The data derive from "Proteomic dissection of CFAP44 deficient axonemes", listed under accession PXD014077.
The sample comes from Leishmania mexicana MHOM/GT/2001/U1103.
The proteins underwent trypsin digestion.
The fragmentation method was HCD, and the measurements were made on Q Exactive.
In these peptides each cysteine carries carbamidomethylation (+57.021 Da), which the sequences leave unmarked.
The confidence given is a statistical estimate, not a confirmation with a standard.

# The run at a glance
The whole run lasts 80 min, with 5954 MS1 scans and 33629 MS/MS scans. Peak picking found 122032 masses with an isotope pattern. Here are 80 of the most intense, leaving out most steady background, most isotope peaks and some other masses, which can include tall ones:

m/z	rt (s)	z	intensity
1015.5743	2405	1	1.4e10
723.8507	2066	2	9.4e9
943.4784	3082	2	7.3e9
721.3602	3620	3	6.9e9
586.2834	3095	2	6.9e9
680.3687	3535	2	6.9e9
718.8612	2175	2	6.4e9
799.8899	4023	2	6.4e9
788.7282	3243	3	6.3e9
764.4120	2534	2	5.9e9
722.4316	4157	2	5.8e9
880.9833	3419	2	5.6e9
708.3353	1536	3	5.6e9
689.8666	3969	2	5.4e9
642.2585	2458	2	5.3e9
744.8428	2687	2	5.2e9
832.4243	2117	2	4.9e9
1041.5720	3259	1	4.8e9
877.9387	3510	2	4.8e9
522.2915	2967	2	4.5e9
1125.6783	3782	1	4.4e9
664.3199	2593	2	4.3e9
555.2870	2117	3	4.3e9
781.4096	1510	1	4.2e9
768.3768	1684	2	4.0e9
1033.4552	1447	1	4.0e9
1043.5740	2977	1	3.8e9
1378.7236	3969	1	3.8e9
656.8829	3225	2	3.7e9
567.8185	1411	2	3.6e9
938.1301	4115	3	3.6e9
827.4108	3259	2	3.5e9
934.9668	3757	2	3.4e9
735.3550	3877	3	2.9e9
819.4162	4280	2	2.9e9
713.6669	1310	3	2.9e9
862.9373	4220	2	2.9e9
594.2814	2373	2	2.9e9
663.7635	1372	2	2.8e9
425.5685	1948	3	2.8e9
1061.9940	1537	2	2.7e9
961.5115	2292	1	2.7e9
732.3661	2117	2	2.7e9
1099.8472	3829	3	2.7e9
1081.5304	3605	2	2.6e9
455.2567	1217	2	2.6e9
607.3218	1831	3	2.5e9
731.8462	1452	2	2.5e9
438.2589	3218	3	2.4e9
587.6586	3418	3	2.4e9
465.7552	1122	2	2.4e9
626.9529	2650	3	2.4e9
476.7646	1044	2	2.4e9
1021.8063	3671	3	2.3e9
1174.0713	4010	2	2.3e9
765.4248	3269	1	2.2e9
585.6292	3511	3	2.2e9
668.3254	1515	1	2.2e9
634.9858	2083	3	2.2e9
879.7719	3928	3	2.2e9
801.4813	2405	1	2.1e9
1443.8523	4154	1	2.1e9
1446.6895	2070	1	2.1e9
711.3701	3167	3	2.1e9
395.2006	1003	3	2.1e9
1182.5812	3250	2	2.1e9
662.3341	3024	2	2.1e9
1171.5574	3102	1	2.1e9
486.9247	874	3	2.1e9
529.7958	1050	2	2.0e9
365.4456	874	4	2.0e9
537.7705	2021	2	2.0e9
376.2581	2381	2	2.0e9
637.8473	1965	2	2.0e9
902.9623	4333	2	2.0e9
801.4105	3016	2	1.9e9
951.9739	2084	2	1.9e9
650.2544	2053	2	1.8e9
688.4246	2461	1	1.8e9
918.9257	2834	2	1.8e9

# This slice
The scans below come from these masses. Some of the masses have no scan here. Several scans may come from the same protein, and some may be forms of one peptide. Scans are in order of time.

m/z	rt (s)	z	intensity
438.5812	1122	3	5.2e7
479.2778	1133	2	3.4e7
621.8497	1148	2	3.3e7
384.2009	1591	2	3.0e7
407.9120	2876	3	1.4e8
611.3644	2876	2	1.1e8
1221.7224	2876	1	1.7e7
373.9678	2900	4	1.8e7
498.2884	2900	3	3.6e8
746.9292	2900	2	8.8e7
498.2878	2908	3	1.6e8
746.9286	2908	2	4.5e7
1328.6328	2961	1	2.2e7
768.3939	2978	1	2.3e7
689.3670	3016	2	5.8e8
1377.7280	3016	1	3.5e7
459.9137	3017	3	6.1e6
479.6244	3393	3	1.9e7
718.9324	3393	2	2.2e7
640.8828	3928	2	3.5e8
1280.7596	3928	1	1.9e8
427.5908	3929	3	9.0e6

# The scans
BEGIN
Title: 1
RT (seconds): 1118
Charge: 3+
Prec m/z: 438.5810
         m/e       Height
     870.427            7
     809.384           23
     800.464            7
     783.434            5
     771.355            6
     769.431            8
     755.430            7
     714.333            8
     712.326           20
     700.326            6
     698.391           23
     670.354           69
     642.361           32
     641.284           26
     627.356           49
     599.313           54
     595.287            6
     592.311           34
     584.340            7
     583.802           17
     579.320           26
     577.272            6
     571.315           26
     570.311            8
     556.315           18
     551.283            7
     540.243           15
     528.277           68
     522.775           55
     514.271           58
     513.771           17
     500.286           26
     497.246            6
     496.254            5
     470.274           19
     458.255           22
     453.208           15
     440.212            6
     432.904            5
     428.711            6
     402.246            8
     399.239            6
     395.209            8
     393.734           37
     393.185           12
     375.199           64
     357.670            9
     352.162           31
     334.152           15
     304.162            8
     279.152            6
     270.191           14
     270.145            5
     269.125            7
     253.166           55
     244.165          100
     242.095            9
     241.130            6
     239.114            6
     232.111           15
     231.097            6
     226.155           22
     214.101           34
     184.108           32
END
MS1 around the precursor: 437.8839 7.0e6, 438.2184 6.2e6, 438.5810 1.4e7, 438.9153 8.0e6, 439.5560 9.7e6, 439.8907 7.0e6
Call: LREEAALRAER
Confidence: 0.99
Source protein: Uncharacterized protein (LMXM_31_0350, E9B2F6)
Annotated peaks: 304.162 (y2); 375.199 (y3); 393.734 (y7^2+); 458.255 (y8^2+); 522.775 (y9^2+); 270.191 (b2); 399.239 (b3); 528.277 (b4); 599.313 (b5); 670.354 (b6); 783.434 (b7); 470.274 (b8^2+); 570.311 (b10^2+); 514.271 (y4-NH3); 627.356 (y5-NH3); 698.391 (y6-NH3); 769.431 (y7-NH3); 513.771 (y9-H2O^2+); 592.311 (y10-NH3^2+); 253.166 (b2-NH3); 500.286 (a4); 642.361 (a6); 432.904 (prec-NH3^3+)

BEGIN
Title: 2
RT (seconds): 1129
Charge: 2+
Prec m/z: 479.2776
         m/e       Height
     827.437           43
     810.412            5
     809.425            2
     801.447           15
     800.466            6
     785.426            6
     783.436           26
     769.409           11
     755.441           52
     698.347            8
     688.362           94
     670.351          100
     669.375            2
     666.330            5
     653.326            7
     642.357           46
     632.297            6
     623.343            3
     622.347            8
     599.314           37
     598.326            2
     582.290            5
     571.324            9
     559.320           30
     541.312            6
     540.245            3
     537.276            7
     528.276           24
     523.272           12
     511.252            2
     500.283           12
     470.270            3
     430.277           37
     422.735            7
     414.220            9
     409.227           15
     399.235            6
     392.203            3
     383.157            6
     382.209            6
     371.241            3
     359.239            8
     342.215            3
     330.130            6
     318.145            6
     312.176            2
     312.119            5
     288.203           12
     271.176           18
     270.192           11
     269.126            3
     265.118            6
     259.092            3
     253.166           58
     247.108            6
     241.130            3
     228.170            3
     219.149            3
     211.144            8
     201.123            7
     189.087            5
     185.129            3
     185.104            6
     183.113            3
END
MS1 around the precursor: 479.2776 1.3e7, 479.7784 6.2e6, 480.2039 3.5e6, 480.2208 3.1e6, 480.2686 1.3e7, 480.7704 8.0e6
Relative to scan 1, this peptide measures about 356.18 Da lighter. Recurring here: scan 1's b2, b3, b4, b5, b6 and b7.
Call: LREEAALR
Confidence: 0.99
Source protein: Uncharacterized protein (LMXM_31_0350, E9B2F6)
Annotated peaks: 288.203 (y2); 359.239 (y3); 430.277 (y4); 559.320 (y5); 688.362 (y6); 422.735 (y7^2+); 270.192 (b2); 399.235 (b3); 528.276 (b4); 599.314 (b5); 670.351 (b6); 783.436 (b7); 271.176 (y2-NH3); 342.215 (y3-NH3); 541.312 (y5-H2O); 827.437 (y7-NH3); 414.220 (y7-NH3^2+); 253.166 (b2-NH3); 382.209 (b3-NH3); 511.252 (b4-NH3); 582.290 (b5-NH3); 653.326 (b6-NH3); 371.241 (a3); 500.283 (a4); 571.324 (a5); 642.357 (a6); 755.441 (a7); 470.270 (prec-H2O^2+); 185.129 (internal AL); 259.092 (internal EE); 312.119 (internal EEA-H2O); 330.130 (internal EEA)

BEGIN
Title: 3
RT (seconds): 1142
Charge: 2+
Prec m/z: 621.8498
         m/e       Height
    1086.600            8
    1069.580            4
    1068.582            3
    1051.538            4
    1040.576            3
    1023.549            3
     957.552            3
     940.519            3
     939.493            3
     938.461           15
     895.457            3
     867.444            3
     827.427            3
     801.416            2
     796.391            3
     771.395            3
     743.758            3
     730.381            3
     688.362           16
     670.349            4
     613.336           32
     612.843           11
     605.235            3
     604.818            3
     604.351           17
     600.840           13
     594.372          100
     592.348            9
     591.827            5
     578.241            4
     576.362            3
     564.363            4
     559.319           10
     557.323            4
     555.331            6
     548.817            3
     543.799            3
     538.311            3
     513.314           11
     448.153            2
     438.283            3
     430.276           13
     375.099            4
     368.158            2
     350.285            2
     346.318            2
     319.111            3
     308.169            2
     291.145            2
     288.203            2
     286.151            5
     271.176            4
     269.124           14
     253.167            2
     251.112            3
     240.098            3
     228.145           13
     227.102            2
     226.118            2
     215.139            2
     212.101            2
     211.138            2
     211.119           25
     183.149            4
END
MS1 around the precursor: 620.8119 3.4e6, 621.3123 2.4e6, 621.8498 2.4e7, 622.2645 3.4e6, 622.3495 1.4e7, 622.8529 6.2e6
Against scan 2, this peptide measures about 285.14 Da heavier. Recurring here: that scan's y2, y4, y5 and y6. Moved by the same mass: scan 2's b2 to 555.331 (b4 here), b7 to 1068.582 (b9 here).
Call: ERLREEAALR
Confidence: 0.99
Source protein: Uncharacterized protein (LMXM_31_0350, E9B2F6)
Annotated peaks: 288.203 (y2); 430.276 (y4); 559.319 (y5); 688.362 (y6); 957.552 (y8); 557.323 (y9^2+); 286.151 (b2); 555.331 (b4); 1068.582 (b9); 271.176 (y2-NH3); 670.349 (y6-H2O); 827.427 (y7-NH3); 940.519 (y8-NH3); 548.817 (y9-NH3^2+); 269.124 (b2-NH3); 538.311 (b4-NH3); 796.391 (b6-NH3); 867.444 (b7-NH3); 938.461 (b8-NH3); 1051.538 (b9-NH3); 612.843 (prec-H2O^2+); 613.336 (prec-NH3^2+); 1069.580 (b9 13C)

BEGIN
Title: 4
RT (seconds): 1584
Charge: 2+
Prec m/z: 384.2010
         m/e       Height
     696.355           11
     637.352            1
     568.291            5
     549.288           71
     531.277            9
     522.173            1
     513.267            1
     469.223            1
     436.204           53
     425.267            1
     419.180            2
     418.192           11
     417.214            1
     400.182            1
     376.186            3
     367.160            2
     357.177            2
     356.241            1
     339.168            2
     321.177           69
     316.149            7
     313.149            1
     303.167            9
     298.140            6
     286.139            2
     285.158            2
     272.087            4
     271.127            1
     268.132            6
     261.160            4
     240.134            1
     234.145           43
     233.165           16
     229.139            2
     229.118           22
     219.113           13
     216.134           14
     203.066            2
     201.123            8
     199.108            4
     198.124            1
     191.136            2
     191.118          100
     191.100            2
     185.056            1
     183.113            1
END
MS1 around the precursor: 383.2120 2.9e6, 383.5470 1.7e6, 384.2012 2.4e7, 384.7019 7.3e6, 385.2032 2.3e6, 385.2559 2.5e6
Call: AFLDSSK
Confidence: 0.99
Source protein: Uncharacterized protein (LMXM_31_0350, E9B2F6)
Annotated peaks: 234.145 (y2); 321.177 (y3); 436.204 (y4); 549.288 (y5); 696.355 (y6); 219.113 (b2); 216.134 (y2-H2O); 303.167 (y3-H2O); 418.192 (y4-H2O); 419.180 (y4-NH3); 531.277 (y5-H2O); 191.118 (a2); 185.056 (internal DS-H2O); 201.123 (internal LD-CO); 203.066 (internal DS); 229.118 (internal LD); 233.165 (internal FL-CO); 261.160 (internal FL); 298.140 (internal LDS-H2O); 316.149 (internal LDS); 376.186 (internal FLD)

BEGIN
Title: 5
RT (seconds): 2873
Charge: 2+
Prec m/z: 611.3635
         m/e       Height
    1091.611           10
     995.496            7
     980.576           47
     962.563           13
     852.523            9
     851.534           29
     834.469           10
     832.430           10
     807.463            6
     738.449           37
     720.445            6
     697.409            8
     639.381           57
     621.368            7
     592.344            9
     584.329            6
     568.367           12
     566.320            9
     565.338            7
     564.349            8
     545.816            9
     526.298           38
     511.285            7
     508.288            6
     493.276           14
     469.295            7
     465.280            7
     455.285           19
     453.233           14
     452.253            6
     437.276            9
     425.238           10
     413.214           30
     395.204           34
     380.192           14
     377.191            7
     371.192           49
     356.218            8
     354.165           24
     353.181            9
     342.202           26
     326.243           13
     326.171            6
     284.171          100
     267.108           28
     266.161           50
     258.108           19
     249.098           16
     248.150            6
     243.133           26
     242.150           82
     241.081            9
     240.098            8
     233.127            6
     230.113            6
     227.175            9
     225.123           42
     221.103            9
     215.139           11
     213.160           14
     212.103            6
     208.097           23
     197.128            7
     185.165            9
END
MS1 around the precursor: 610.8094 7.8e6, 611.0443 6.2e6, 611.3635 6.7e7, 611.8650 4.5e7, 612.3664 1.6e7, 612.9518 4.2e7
Call: LQELVLLEHK
Confidence: 0.99
Source protein: Uncharacterized protein (LMXM_31_0350, E9B2F6)
Annotated peaks: 284.171 (y2); 413.214 (y3); 526.298 (y4); 639.381 (y5); 738.449 (y6); 851.534 (y7); 980.576 (y8); 242.150 (b2); 371.192 (b3); 266.161 (y2-H2O); 395.204 (y3-H2O); 508.288 (y4-H2O); 621.368 (y5-H2O); 720.445 (y6-H2O); 962.563 (y8-H2O); 1091.611 (y9-NH3); 545.816 (y9-H2O^2+); 225.123 (b2-NH3); 353.181 (b3-H2O); 354.165 (b3-NH3); 565.338 (b5-H2O); 566.320 (b5-NH3); 185.165 (internal LV-CO); 213.160 (internal LV); 215.139 (internal EL-CO); 227.175 (internal LL); 230.113 (internal QE-CO); 240.098 (internal QE-H2O); 243.133 (internal EL); 249.098 (internal EH-H2O); 258.108 (internal QE); 267.108 (internal EH); 326.243 (internal LVL); 342.202 (internal ELV); 356.218 (internal LLE); 380.192 (internal LEH); 455.285 (internal ELVL); 493.276 (internal LLEH)

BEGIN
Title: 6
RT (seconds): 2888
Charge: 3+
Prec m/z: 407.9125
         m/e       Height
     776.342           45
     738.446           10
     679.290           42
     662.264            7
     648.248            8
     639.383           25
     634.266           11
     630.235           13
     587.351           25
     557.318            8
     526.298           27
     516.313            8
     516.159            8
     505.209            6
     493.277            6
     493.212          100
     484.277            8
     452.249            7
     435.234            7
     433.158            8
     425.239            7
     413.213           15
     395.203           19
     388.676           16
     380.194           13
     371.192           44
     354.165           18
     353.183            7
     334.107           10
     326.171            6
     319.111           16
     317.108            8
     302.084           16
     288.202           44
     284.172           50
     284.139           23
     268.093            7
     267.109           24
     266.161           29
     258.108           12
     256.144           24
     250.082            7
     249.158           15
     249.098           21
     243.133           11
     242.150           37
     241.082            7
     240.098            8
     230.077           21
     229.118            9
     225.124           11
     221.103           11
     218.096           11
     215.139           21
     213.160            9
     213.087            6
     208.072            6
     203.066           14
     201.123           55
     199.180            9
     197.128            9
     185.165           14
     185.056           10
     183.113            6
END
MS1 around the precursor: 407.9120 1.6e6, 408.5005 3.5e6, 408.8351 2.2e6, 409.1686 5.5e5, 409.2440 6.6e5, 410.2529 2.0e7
The same neutral mass as scan 5, in a different charge state and at about the same time. Recurring here: scan 5's b2, b3, y2, y3, y4, y5 and y6.
Call: LQELVLLEHK
Confidence: 0.99
Source protein: Uncharacterized protein (LMXM_31_0350, E9B2F6)
Annotated peaks: 284.172 (y2); 413.213 (y3); 526.298 (y4); 639.383 (y5); 738.446 (y6); 242.150 (b2); 371.192 (b3); 484.277 (b4); 266.161 (y2-H2O); 395.203 (y3-H2O); 225.124 (b2-NH3); 353.183 (b3-H2O); 354.165 (b3-NH3); 380.194 (internal LEH); 493.277 (internal LLEH)

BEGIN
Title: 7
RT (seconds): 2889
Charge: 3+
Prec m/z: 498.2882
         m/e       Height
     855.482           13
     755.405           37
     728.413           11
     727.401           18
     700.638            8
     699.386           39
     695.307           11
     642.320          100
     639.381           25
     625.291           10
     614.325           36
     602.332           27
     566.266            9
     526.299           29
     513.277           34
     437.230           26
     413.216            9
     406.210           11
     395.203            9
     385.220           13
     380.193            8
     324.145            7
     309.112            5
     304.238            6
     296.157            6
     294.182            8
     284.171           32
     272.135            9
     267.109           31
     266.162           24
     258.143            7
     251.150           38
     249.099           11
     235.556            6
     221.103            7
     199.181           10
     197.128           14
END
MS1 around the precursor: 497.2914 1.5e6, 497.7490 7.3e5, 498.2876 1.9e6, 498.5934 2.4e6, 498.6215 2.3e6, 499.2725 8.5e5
Against scan 6, this peptide measures about 271.13 Da heavier. Recurring here: that scan's y2, y3, y4 and y5. Shifted by that mass: scan 6's b2 to 513.277 (b4 here), b3 to 642.320 (b5 here), b4 to 755.405 (b6 here).
Call: DRLQELVLLEHK
Confidence: 0.99
Source protein: Uncharacterized protein (LMXM_31_0350, E9B2F6)
Annotated peaks: 284.171 (y2); 413.216 (y3); 526.299 (y4); 639.381 (y5); 272.135 (b2); 385.220 (b3); 513.277 (b4); 642.320 (b5); 755.405 (b6); 266.162 (y2-H2O); 395.203 (y3-H2O); 625.291 (b5-NH3); 614.325 (a5); 249.099 (internal EH-H2O); 267.109 (internal EH); 380.193 (internal LEH)

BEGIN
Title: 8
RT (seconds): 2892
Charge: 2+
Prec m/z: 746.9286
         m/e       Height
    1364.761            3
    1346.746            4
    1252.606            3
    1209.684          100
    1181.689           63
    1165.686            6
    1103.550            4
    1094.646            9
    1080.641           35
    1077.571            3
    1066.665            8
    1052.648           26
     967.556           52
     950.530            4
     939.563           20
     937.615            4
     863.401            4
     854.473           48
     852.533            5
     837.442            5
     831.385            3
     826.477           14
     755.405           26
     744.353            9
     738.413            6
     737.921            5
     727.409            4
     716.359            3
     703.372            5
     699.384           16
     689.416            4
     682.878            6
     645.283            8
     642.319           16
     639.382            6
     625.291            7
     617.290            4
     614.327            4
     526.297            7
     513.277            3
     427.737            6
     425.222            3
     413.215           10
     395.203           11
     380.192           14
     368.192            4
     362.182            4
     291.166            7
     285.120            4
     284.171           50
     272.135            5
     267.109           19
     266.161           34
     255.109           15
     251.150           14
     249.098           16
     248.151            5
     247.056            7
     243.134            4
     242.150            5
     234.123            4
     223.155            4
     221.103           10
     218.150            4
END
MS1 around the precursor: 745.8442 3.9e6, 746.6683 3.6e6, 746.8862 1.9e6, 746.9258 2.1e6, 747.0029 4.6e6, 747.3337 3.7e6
Same neutral mass as scan 7, at another charge and at about the same time. Shared peaks include scan 7's b2, b4, b5, b6, y2, y3, y4 and y5.
Call: DRLQELVLLEHK
Confidence: 0.99
Source protein: Uncharacterized protein (LMXM_31_0350, E9B2F6)
Annotated peaks: 284.171 (y2); 413.215 (y3); 526.297 (y4); 639.382 (y5); 689.416 (y11^2+); 272.135 (b2); 513.277 (b4); 642.319 (b5); 755.405 (b6); 854.473 (b7); 427.737 (b7^2+); 967.556 (b8); 1080.641 (b9); 1209.684 (b10); 1346.746 (b11); 266.161 (y2-H2O); 395.203 (y3-H2O); 255.109 (b2-NH3); 368.192 (b3-NH3); 625.291 (b5-NH3); 837.442 (b7-NH3); 950.530 (b8-NH3); 614.327 (a5); 727.409 (a6); 826.477 (a7); 939.563 (a8); 1052.648 (a9); 1181.689 (a10); 737.921 (prec-H2O^2+); 738.413 (prec-NH3^2+); 242.150 (internal LQ); 243.134 (internal EL); 249.098 (internal EH-H2O); 267.109 (internal EH); 362.182 (internal LEH-H2O); 380.192 (internal LEH)

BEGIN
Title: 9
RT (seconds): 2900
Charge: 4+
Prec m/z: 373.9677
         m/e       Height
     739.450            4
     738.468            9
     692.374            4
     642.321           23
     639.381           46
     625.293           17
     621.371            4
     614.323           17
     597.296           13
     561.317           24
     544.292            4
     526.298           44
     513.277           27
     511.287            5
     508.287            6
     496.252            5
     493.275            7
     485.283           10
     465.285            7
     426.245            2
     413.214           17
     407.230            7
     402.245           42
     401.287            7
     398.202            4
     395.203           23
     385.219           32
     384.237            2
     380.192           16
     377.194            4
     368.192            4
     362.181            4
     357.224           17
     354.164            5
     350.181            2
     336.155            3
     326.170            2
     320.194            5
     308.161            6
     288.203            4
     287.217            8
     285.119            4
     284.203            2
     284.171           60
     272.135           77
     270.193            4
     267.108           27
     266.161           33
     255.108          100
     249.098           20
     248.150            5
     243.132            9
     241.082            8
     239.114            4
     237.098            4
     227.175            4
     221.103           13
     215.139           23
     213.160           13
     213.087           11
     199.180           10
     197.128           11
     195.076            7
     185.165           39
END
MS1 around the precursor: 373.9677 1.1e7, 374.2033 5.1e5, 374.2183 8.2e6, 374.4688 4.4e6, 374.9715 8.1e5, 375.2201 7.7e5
Same neutral mass as scan 8, in a different charge state and at about the same time. Recurring here: that scan's b2, b4, b5, y2, y3, y4 and y5.
Call: DRLQELVLLEHK
Confidence: 0.99
Source protein: Uncharacterized protein (LMXM_31_0350, E9B2F6)
Annotated peaks: 284.171 (y2); 413.214 (y3); 526.298 (y4); 639.381 (y5); 320.194 (y5^2+); 272.135 (b2); 385.219 (b3); 513.277 (b4); 642.321 (b5); 266.161 (y2-H2O); 395.203 (y3-H2O); 508.287 (y4-H2O); 621.371 (y5-H2O); 255.108 (b2-NH3); 368.192 (b3-NH3); 496.252 (b4-NH3); 625.293 (b5-NH3); 357.224 (a3); 485.283 (a4); 614.323 (a5); 185.165 (internal LV-CO); 199.180 (internal LL-CO); 213.160 (internal LV); 215.139 (internal EL-CO); 227.175 (internal LL); 239.114 (internal EH-CO); 243.132 (internal EL); 249.098 (internal EH-H2O); 267.108 (internal EH); 270.193 (internal RL); 362.181 (internal LEH-H2O); 380.192 (internal LEH); 493.275 (internal LLEH)

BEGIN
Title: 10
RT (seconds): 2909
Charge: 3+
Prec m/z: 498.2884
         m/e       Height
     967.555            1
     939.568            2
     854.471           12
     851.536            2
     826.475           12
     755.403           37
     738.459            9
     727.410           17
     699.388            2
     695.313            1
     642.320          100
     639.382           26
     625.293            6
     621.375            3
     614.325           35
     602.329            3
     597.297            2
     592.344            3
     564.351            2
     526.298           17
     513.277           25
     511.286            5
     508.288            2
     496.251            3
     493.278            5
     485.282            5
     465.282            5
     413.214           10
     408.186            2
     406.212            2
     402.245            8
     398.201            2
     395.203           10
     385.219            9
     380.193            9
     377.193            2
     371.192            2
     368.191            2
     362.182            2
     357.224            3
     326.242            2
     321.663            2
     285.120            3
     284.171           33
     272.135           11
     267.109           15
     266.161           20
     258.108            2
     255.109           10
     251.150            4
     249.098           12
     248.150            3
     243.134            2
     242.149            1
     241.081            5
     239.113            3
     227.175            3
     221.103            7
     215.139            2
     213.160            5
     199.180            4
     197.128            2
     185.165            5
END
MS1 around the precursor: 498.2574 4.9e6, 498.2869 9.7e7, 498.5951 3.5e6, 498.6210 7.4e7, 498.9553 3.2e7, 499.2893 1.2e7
The same precursor as scan 7 and at about the same time. Shared peaks include scan 7's b3, b4, b5, b6, y2, y3, y4 and y5.
Call: DRLQELVLLEHK
Confidence: 0.99
Source protein: Uncharacterized protein (LMXM_31_0350, E9B2F6)
Annotated peaks: 284.171 (y2); 413.214 (y3); 526.298 (y4); 639.382 (y5); 851.536 (y7); 272.135 (b2); 385.219 (b3); 513.277 (b4); 642.320 (b5); 321.663 (b5^2+); 755.403 (b6); 854.471 (b7); 967.555 (b8); 266.161 (y2-H2O); 395.203 (y3-H2O); 508.288 (y4-H2O); 621.375 (y5-H2O); 255.109 (b2-NH3); 368.191 (b3-NH3); 496.251 (b4-NH3); 625.293 (b5-NH3); 357.224 (a3); 485.282 (a4); 614.325 (a5); 727.410 (a6); 826.475 (a7); 185.165 (internal LV-CO); 199.180 (internal LL-CO); 213.160 (internal LV); 215.139 (internal EL-CO); 227.175 (internal LL); 239.113 (internal EH-CO); 242.149 (internal LQ); 243.134 (internal EL); 249.098 (internal EH-H2O); 258.108 (internal QE); 267.109 (internal EH); 326.242 (internal LVL); 362.182 (internal LEH-H2O); 371.192 (internal LQE); 380.193 (internal LEH); 493.278 (internal LLEH)

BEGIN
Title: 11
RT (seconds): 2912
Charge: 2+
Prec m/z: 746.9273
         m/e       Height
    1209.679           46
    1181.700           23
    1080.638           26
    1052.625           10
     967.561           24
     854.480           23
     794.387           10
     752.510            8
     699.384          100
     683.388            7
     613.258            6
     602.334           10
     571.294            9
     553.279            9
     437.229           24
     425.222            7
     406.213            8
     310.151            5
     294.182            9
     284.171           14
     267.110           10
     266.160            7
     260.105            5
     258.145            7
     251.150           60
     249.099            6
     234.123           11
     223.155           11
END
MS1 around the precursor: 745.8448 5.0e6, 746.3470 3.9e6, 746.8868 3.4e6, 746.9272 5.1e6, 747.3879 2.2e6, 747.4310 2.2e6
Same precursor as scan 8 and at about the same time. Shared peaks include that scan's b7, b8, b9, b10 and y2.
Call: DRLQELVLLEHK
Confidence: 0.90
Source protein: Uncharacterized protein (LMXM_31_0350, E9B2F6)
Annotated peaks: 284.171 (y2); 854.480 (b7); 967.561 (b8); 1080.638 (b9); 1209.679 (b10); 266.160 (y2-H2O)

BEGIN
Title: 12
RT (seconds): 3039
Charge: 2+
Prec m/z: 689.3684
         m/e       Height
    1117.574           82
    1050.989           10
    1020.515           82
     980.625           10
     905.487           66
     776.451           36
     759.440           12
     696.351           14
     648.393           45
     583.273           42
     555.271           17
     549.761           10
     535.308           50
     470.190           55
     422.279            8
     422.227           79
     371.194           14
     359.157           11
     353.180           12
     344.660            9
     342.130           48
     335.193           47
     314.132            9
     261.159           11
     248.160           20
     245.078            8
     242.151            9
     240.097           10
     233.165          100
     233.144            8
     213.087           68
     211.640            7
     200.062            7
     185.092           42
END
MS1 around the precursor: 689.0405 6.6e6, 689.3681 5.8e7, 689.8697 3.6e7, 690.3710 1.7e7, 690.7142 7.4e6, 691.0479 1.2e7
Call: FIPDEQLLSSTK
Confidence: 0.99
Source protein: Uncharacterized protein (LMXM_31_0350, E9B2F6)
Annotated peaks: 248.160 (y2); 335.193 (y3); 422.227 (y4); 535.308 (y5); 648.393 (y6); 776.451 (y7); 905.487 (y8); 1020.515 (y9); 1117.574 (y10); 261.159 (b2); 233.165 (a2); 185.092 (internal PD-CO); 213.087 (internal PD); 242.151 (internal QL); 245.078 (internal DE); 342.130 (internal PDE); 353.180 (internal EQL-H2O); 371.194 (internal EQL); 470.190 (internal PDEQ); 583.273 (internal PDEQL); 696.351 (internal PDEQLL)

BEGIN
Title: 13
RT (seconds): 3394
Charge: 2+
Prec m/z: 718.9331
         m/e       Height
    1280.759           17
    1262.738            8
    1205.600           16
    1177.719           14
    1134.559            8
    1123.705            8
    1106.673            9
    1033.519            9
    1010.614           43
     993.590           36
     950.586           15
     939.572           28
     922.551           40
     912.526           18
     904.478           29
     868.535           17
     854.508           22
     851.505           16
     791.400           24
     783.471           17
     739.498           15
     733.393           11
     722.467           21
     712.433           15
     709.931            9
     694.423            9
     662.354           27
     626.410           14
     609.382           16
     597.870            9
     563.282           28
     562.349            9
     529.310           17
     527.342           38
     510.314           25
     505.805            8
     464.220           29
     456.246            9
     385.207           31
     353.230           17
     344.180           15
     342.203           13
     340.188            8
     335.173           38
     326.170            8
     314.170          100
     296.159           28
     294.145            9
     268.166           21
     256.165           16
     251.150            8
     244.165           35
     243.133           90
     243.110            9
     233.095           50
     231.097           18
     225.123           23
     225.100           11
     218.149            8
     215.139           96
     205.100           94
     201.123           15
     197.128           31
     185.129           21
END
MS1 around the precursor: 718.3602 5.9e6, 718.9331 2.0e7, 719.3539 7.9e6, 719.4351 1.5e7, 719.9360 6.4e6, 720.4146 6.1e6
Call: ELALAAELVPVRR
Confidence: 0.99
Source protein: Uncharacterized protein (LMXM_31_0350, E9B2F6)
Annotated peaks: 527.342 (y4); 626.410 (y5); 739.498 (y6); 868.535 (y7); 939.572 (y8); 1010.614 (y9); 505.805 (y9^2+); 1123.705 (y10); 562.349 (y10^2+); 597.870 (y11^2+); 243.133 (b2); 314.170 (b3); 1262.738 (b12); 510.314 (y4-NH3); 609.382 (y5-NH3); 722.467 (y6-NH3); 851.505 (y7-NH3); 922.551 (y8-NH3); 993.590 (y9-NH3); 1106.673 (y10-NH3); 1177.719 (y11-NH3); 225.123 (b2-H2O); 296.159 (b3-H2O); 215.139 (a2); 709.931 (prec-H2O^2+); 185.129 (internal LA); 197.128 (internal VP); 256.165 (internal ALA); 342.203 (internal ELV); 353.230 (internal PVR); 385.207 (internal LAAE)

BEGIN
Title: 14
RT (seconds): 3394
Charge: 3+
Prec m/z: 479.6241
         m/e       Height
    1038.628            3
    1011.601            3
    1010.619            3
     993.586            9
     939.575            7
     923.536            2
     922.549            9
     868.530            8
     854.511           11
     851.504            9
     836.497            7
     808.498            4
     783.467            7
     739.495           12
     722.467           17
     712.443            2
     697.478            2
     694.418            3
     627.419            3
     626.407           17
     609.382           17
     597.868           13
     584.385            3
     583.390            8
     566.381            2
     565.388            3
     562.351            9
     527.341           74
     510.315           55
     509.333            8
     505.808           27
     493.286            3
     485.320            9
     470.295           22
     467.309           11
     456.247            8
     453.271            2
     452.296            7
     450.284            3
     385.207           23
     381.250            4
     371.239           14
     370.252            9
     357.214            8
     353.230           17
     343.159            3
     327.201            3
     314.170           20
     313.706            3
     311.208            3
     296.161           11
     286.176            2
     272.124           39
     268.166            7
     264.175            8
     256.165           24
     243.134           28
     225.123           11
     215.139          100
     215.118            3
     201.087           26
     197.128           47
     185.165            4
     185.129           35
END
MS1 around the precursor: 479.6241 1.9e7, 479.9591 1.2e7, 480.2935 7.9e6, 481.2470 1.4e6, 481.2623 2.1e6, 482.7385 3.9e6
The same neutral mass as scan 13, at another charge and at about the same time. Shared peaks include that scan's y5, y6, y7, y8, y9, y9^2+, y10^2+ and y11^2+.
Call: ELALAAELVPVRR
Confidence: 0.99
Source protein: Uncharacterized protein (LMXM_31_0350, E9B2F6)
Annotated peaks: 527.341 (y4); 264.175 (y4^2+); 626.407 (y5); 313.706 (y5^2+); 739.495 (y6); 370.252 (y6^2+); 868.530 (y7); 939.575 (y8); 470.295 (y8^2+); 1010.619 (y9); 505.808 (y9^2+); 562.351 (y10^2+); 597.868 (y11^2+); 243.134 (b2); 314.170 (b3); 509.333 (y4-H2O); 510.315 (y4-NH3); 609.382 (y5-NH3); 722.467 (y6-NH3); 851.504 (y7-NH3); 922.549 (y8-NH3); 993.586 (y9-NH3); 225.123 (b2-H2O); 296.161 (b3-H2O); 215.139 (a2); 286.176 (a3); 185.129 (internal LA); 197.128 (internal VP); 201.087 (internal AE); 256.165 (internal ALA); 272.124 (internal AAE); 327.201 (internal ALAA); 353.230 (internal PVR); 385.207 (internal LAAE); 452.296 (internal VPVR)

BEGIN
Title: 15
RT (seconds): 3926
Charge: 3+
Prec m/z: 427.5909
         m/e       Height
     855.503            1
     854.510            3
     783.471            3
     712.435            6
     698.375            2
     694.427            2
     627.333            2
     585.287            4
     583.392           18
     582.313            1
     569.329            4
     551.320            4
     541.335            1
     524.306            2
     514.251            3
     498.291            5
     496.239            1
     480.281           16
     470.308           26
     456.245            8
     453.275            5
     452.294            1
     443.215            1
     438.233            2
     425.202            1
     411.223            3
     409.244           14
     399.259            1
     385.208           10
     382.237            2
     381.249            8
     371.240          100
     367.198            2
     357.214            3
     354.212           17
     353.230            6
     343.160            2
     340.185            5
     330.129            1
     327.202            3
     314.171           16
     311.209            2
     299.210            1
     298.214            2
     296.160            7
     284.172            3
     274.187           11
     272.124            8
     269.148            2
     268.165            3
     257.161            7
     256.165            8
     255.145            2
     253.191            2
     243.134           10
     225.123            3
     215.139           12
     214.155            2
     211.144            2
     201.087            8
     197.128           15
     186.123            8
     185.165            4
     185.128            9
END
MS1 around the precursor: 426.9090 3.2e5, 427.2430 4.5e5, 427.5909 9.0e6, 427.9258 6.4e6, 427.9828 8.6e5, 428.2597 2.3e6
Compared with scan 14, the neutral mass is about 156.10 Da lighter. The peaks in common include scan 14's b2 and b3. Shifted by that mass, divided by the ion's charge: that scan's y4 to 371.240 (y3 here), y4^2+ to 186.123 (y3^2+ here), y5 to 470.308 (y4 here), y6 to 583.392 (y5 here), y7 to 712.435 (y6 here).
Call: ELALAAELVPVR
Confidence: 0.99
Source protein: Uncharacterized protein (LMXM_31_0350, E9B2F6)
Annotated peaks: 274.187 (y2); 371.240 (y3); 186.123 (y3^2+); 470.308 (y4); 583.392 (y5); 712.435 (y6); 783.471 (y7); 854.510 (y8); 243.134 (b2); 314.171 (b3); 498.291 (b5); 569.329 (b6); 698.375 (b7); 257.161 (y2-NH3); 353.230 (y3-H2O); 354.212 (y3-NH3); 452.294 (y4-H2O); 694.427 (y6-H2O); 225.123 (b2-H2O); 296.160 (b3-H2O); 409.244 (b4-H2O); 480.281 (b5-H2O); 551.320 (b6-H2O); 215.139 (a2); 541.335 (a6); 185.128 (internal LA); 197.128 (internal VP); 201.087 (internal AE); 256.165 (internal ALA); 272.124 (internal AAE); 298.214 (internal LAL); 327.202 (internal ALAA); 385.208 (internal LAAE)

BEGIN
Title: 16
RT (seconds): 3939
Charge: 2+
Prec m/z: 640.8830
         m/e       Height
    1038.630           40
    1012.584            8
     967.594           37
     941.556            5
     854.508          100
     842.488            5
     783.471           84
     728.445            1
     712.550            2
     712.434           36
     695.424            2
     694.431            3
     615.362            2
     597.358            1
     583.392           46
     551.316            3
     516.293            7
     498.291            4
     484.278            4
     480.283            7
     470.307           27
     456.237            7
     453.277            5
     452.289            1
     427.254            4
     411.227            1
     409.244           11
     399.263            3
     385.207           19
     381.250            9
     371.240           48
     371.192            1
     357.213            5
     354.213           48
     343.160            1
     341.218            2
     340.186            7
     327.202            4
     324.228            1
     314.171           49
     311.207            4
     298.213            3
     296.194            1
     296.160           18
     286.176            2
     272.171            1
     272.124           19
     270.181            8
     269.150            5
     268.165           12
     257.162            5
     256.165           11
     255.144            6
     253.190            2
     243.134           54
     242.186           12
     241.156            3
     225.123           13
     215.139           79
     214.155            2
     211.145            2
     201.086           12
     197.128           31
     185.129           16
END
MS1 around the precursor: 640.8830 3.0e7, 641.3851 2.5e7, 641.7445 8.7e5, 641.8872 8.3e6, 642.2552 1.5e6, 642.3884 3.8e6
The same neutral mass as scan 15, in a different charge state and at about the same time. The peaks in common include that scan's b3, b5, y3, y4, y5, y6, y7 and y8.
Call: ELALAAELVPVR
Confidence: 0.99
Source protein: Uncharacterized protein (LMXM_31_0350, E9B2F6)
Annotated peaks: 371.240 (y3); 470.307 (y4); 583.392 (y5); 712.434 (y6); 783.471 (y7); 854.508 (y8); 967.594 (y9); 1038.630 (y10); 243.134 (b2); 314.171 (b3); 427.254 (b4); 498.291 (b5); 257.162 (y2-NH3); 354.213 (y3-NH3); 453.277 (y4-NH3); 225.123 (b2-H2O); 296.160 (b3-H2O); 409.244 (b4-H2O); 480.283 (b5-H2O); 551.316 (b6-H2O); 215.139 (a2); 286.176 (a3); 399.263 (a4); 185.129 (internal LA); 197.128 (internal VP); 201.086 (internal AE); 256.165 (internal ALA); 272.124 (internal AAE); 298.213 (internal LAL); 327.202 (internal ALAA); 385.207 (internal LAAE)

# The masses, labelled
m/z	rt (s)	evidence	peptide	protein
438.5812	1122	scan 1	LREEAALRAER	Uncharacterized protein (E9B2F6)
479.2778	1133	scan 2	LREEAALR	Uncharacterized protein (E9B2F6)
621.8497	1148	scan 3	ERLREEAALR	Uncharacterized protein (E9B2F6)
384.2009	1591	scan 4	AFLDSSK	Uncharacterized protein (E9B2F6)
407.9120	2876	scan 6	LQELVLLEHK	Uncharacterized protein (E9B2F6)
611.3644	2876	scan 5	LQELVLLEHK	Uncharacterized protein (E9B2F6)
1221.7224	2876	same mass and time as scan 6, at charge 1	LQELVLLEHK	Uncharacterized protein (E9B2F6)
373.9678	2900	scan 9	DRLQELVLLEHK	Uncharacterized protein (E9B2F6)
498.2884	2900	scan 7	DRLQELVLLEHK	Uncharacterized protein (E9B2F6)
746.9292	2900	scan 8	DRLQELVLLEHK	Uncharacterized protein (E9B2F6)
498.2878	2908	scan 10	DRLQELVLLEHK	Uncharacterized protein (E9B2F6)
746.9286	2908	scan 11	DRLQELVLLEHK	Uncharacterized protein (E9B2F6)
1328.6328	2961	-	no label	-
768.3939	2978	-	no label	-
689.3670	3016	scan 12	FIPDEQLLSSTK	Uncharacterized protein (E9B2F6)
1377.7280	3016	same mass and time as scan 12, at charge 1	FIPDEQLLSSTK	Uncharacterized protein (E9B2F6)
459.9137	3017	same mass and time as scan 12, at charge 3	FIPDEQLLSSTK	Uncharacterized protein (E9B2F6)
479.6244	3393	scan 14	ELALAAELVPVRR	Uncharacterized protein (E9B2F6)
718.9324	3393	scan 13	ELALAAELVPVRR	Uncharacterized protein (E9B2F6)
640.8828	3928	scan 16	ELALAAELVPVR	Uncharacterized protein (E9B2F6)
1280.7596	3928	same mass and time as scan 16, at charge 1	ELALAAELVPVR	Uncharacterized protein (E9B2F6)
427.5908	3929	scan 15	ELALAAELVPVR	Uncharacterized protein (E9B2F6)

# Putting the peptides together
- Scans 1, 2, 3, 4, 5, 6, 7, 8, 9, 10, 11, 12, 13, 14, 15 and 16: 9 peptides of Uncharacterized protein (LMXM_31_0350, E9B2F6). These scans cover residues 60-66, 71-82, 88-100 and 102-126 of its 467 residues.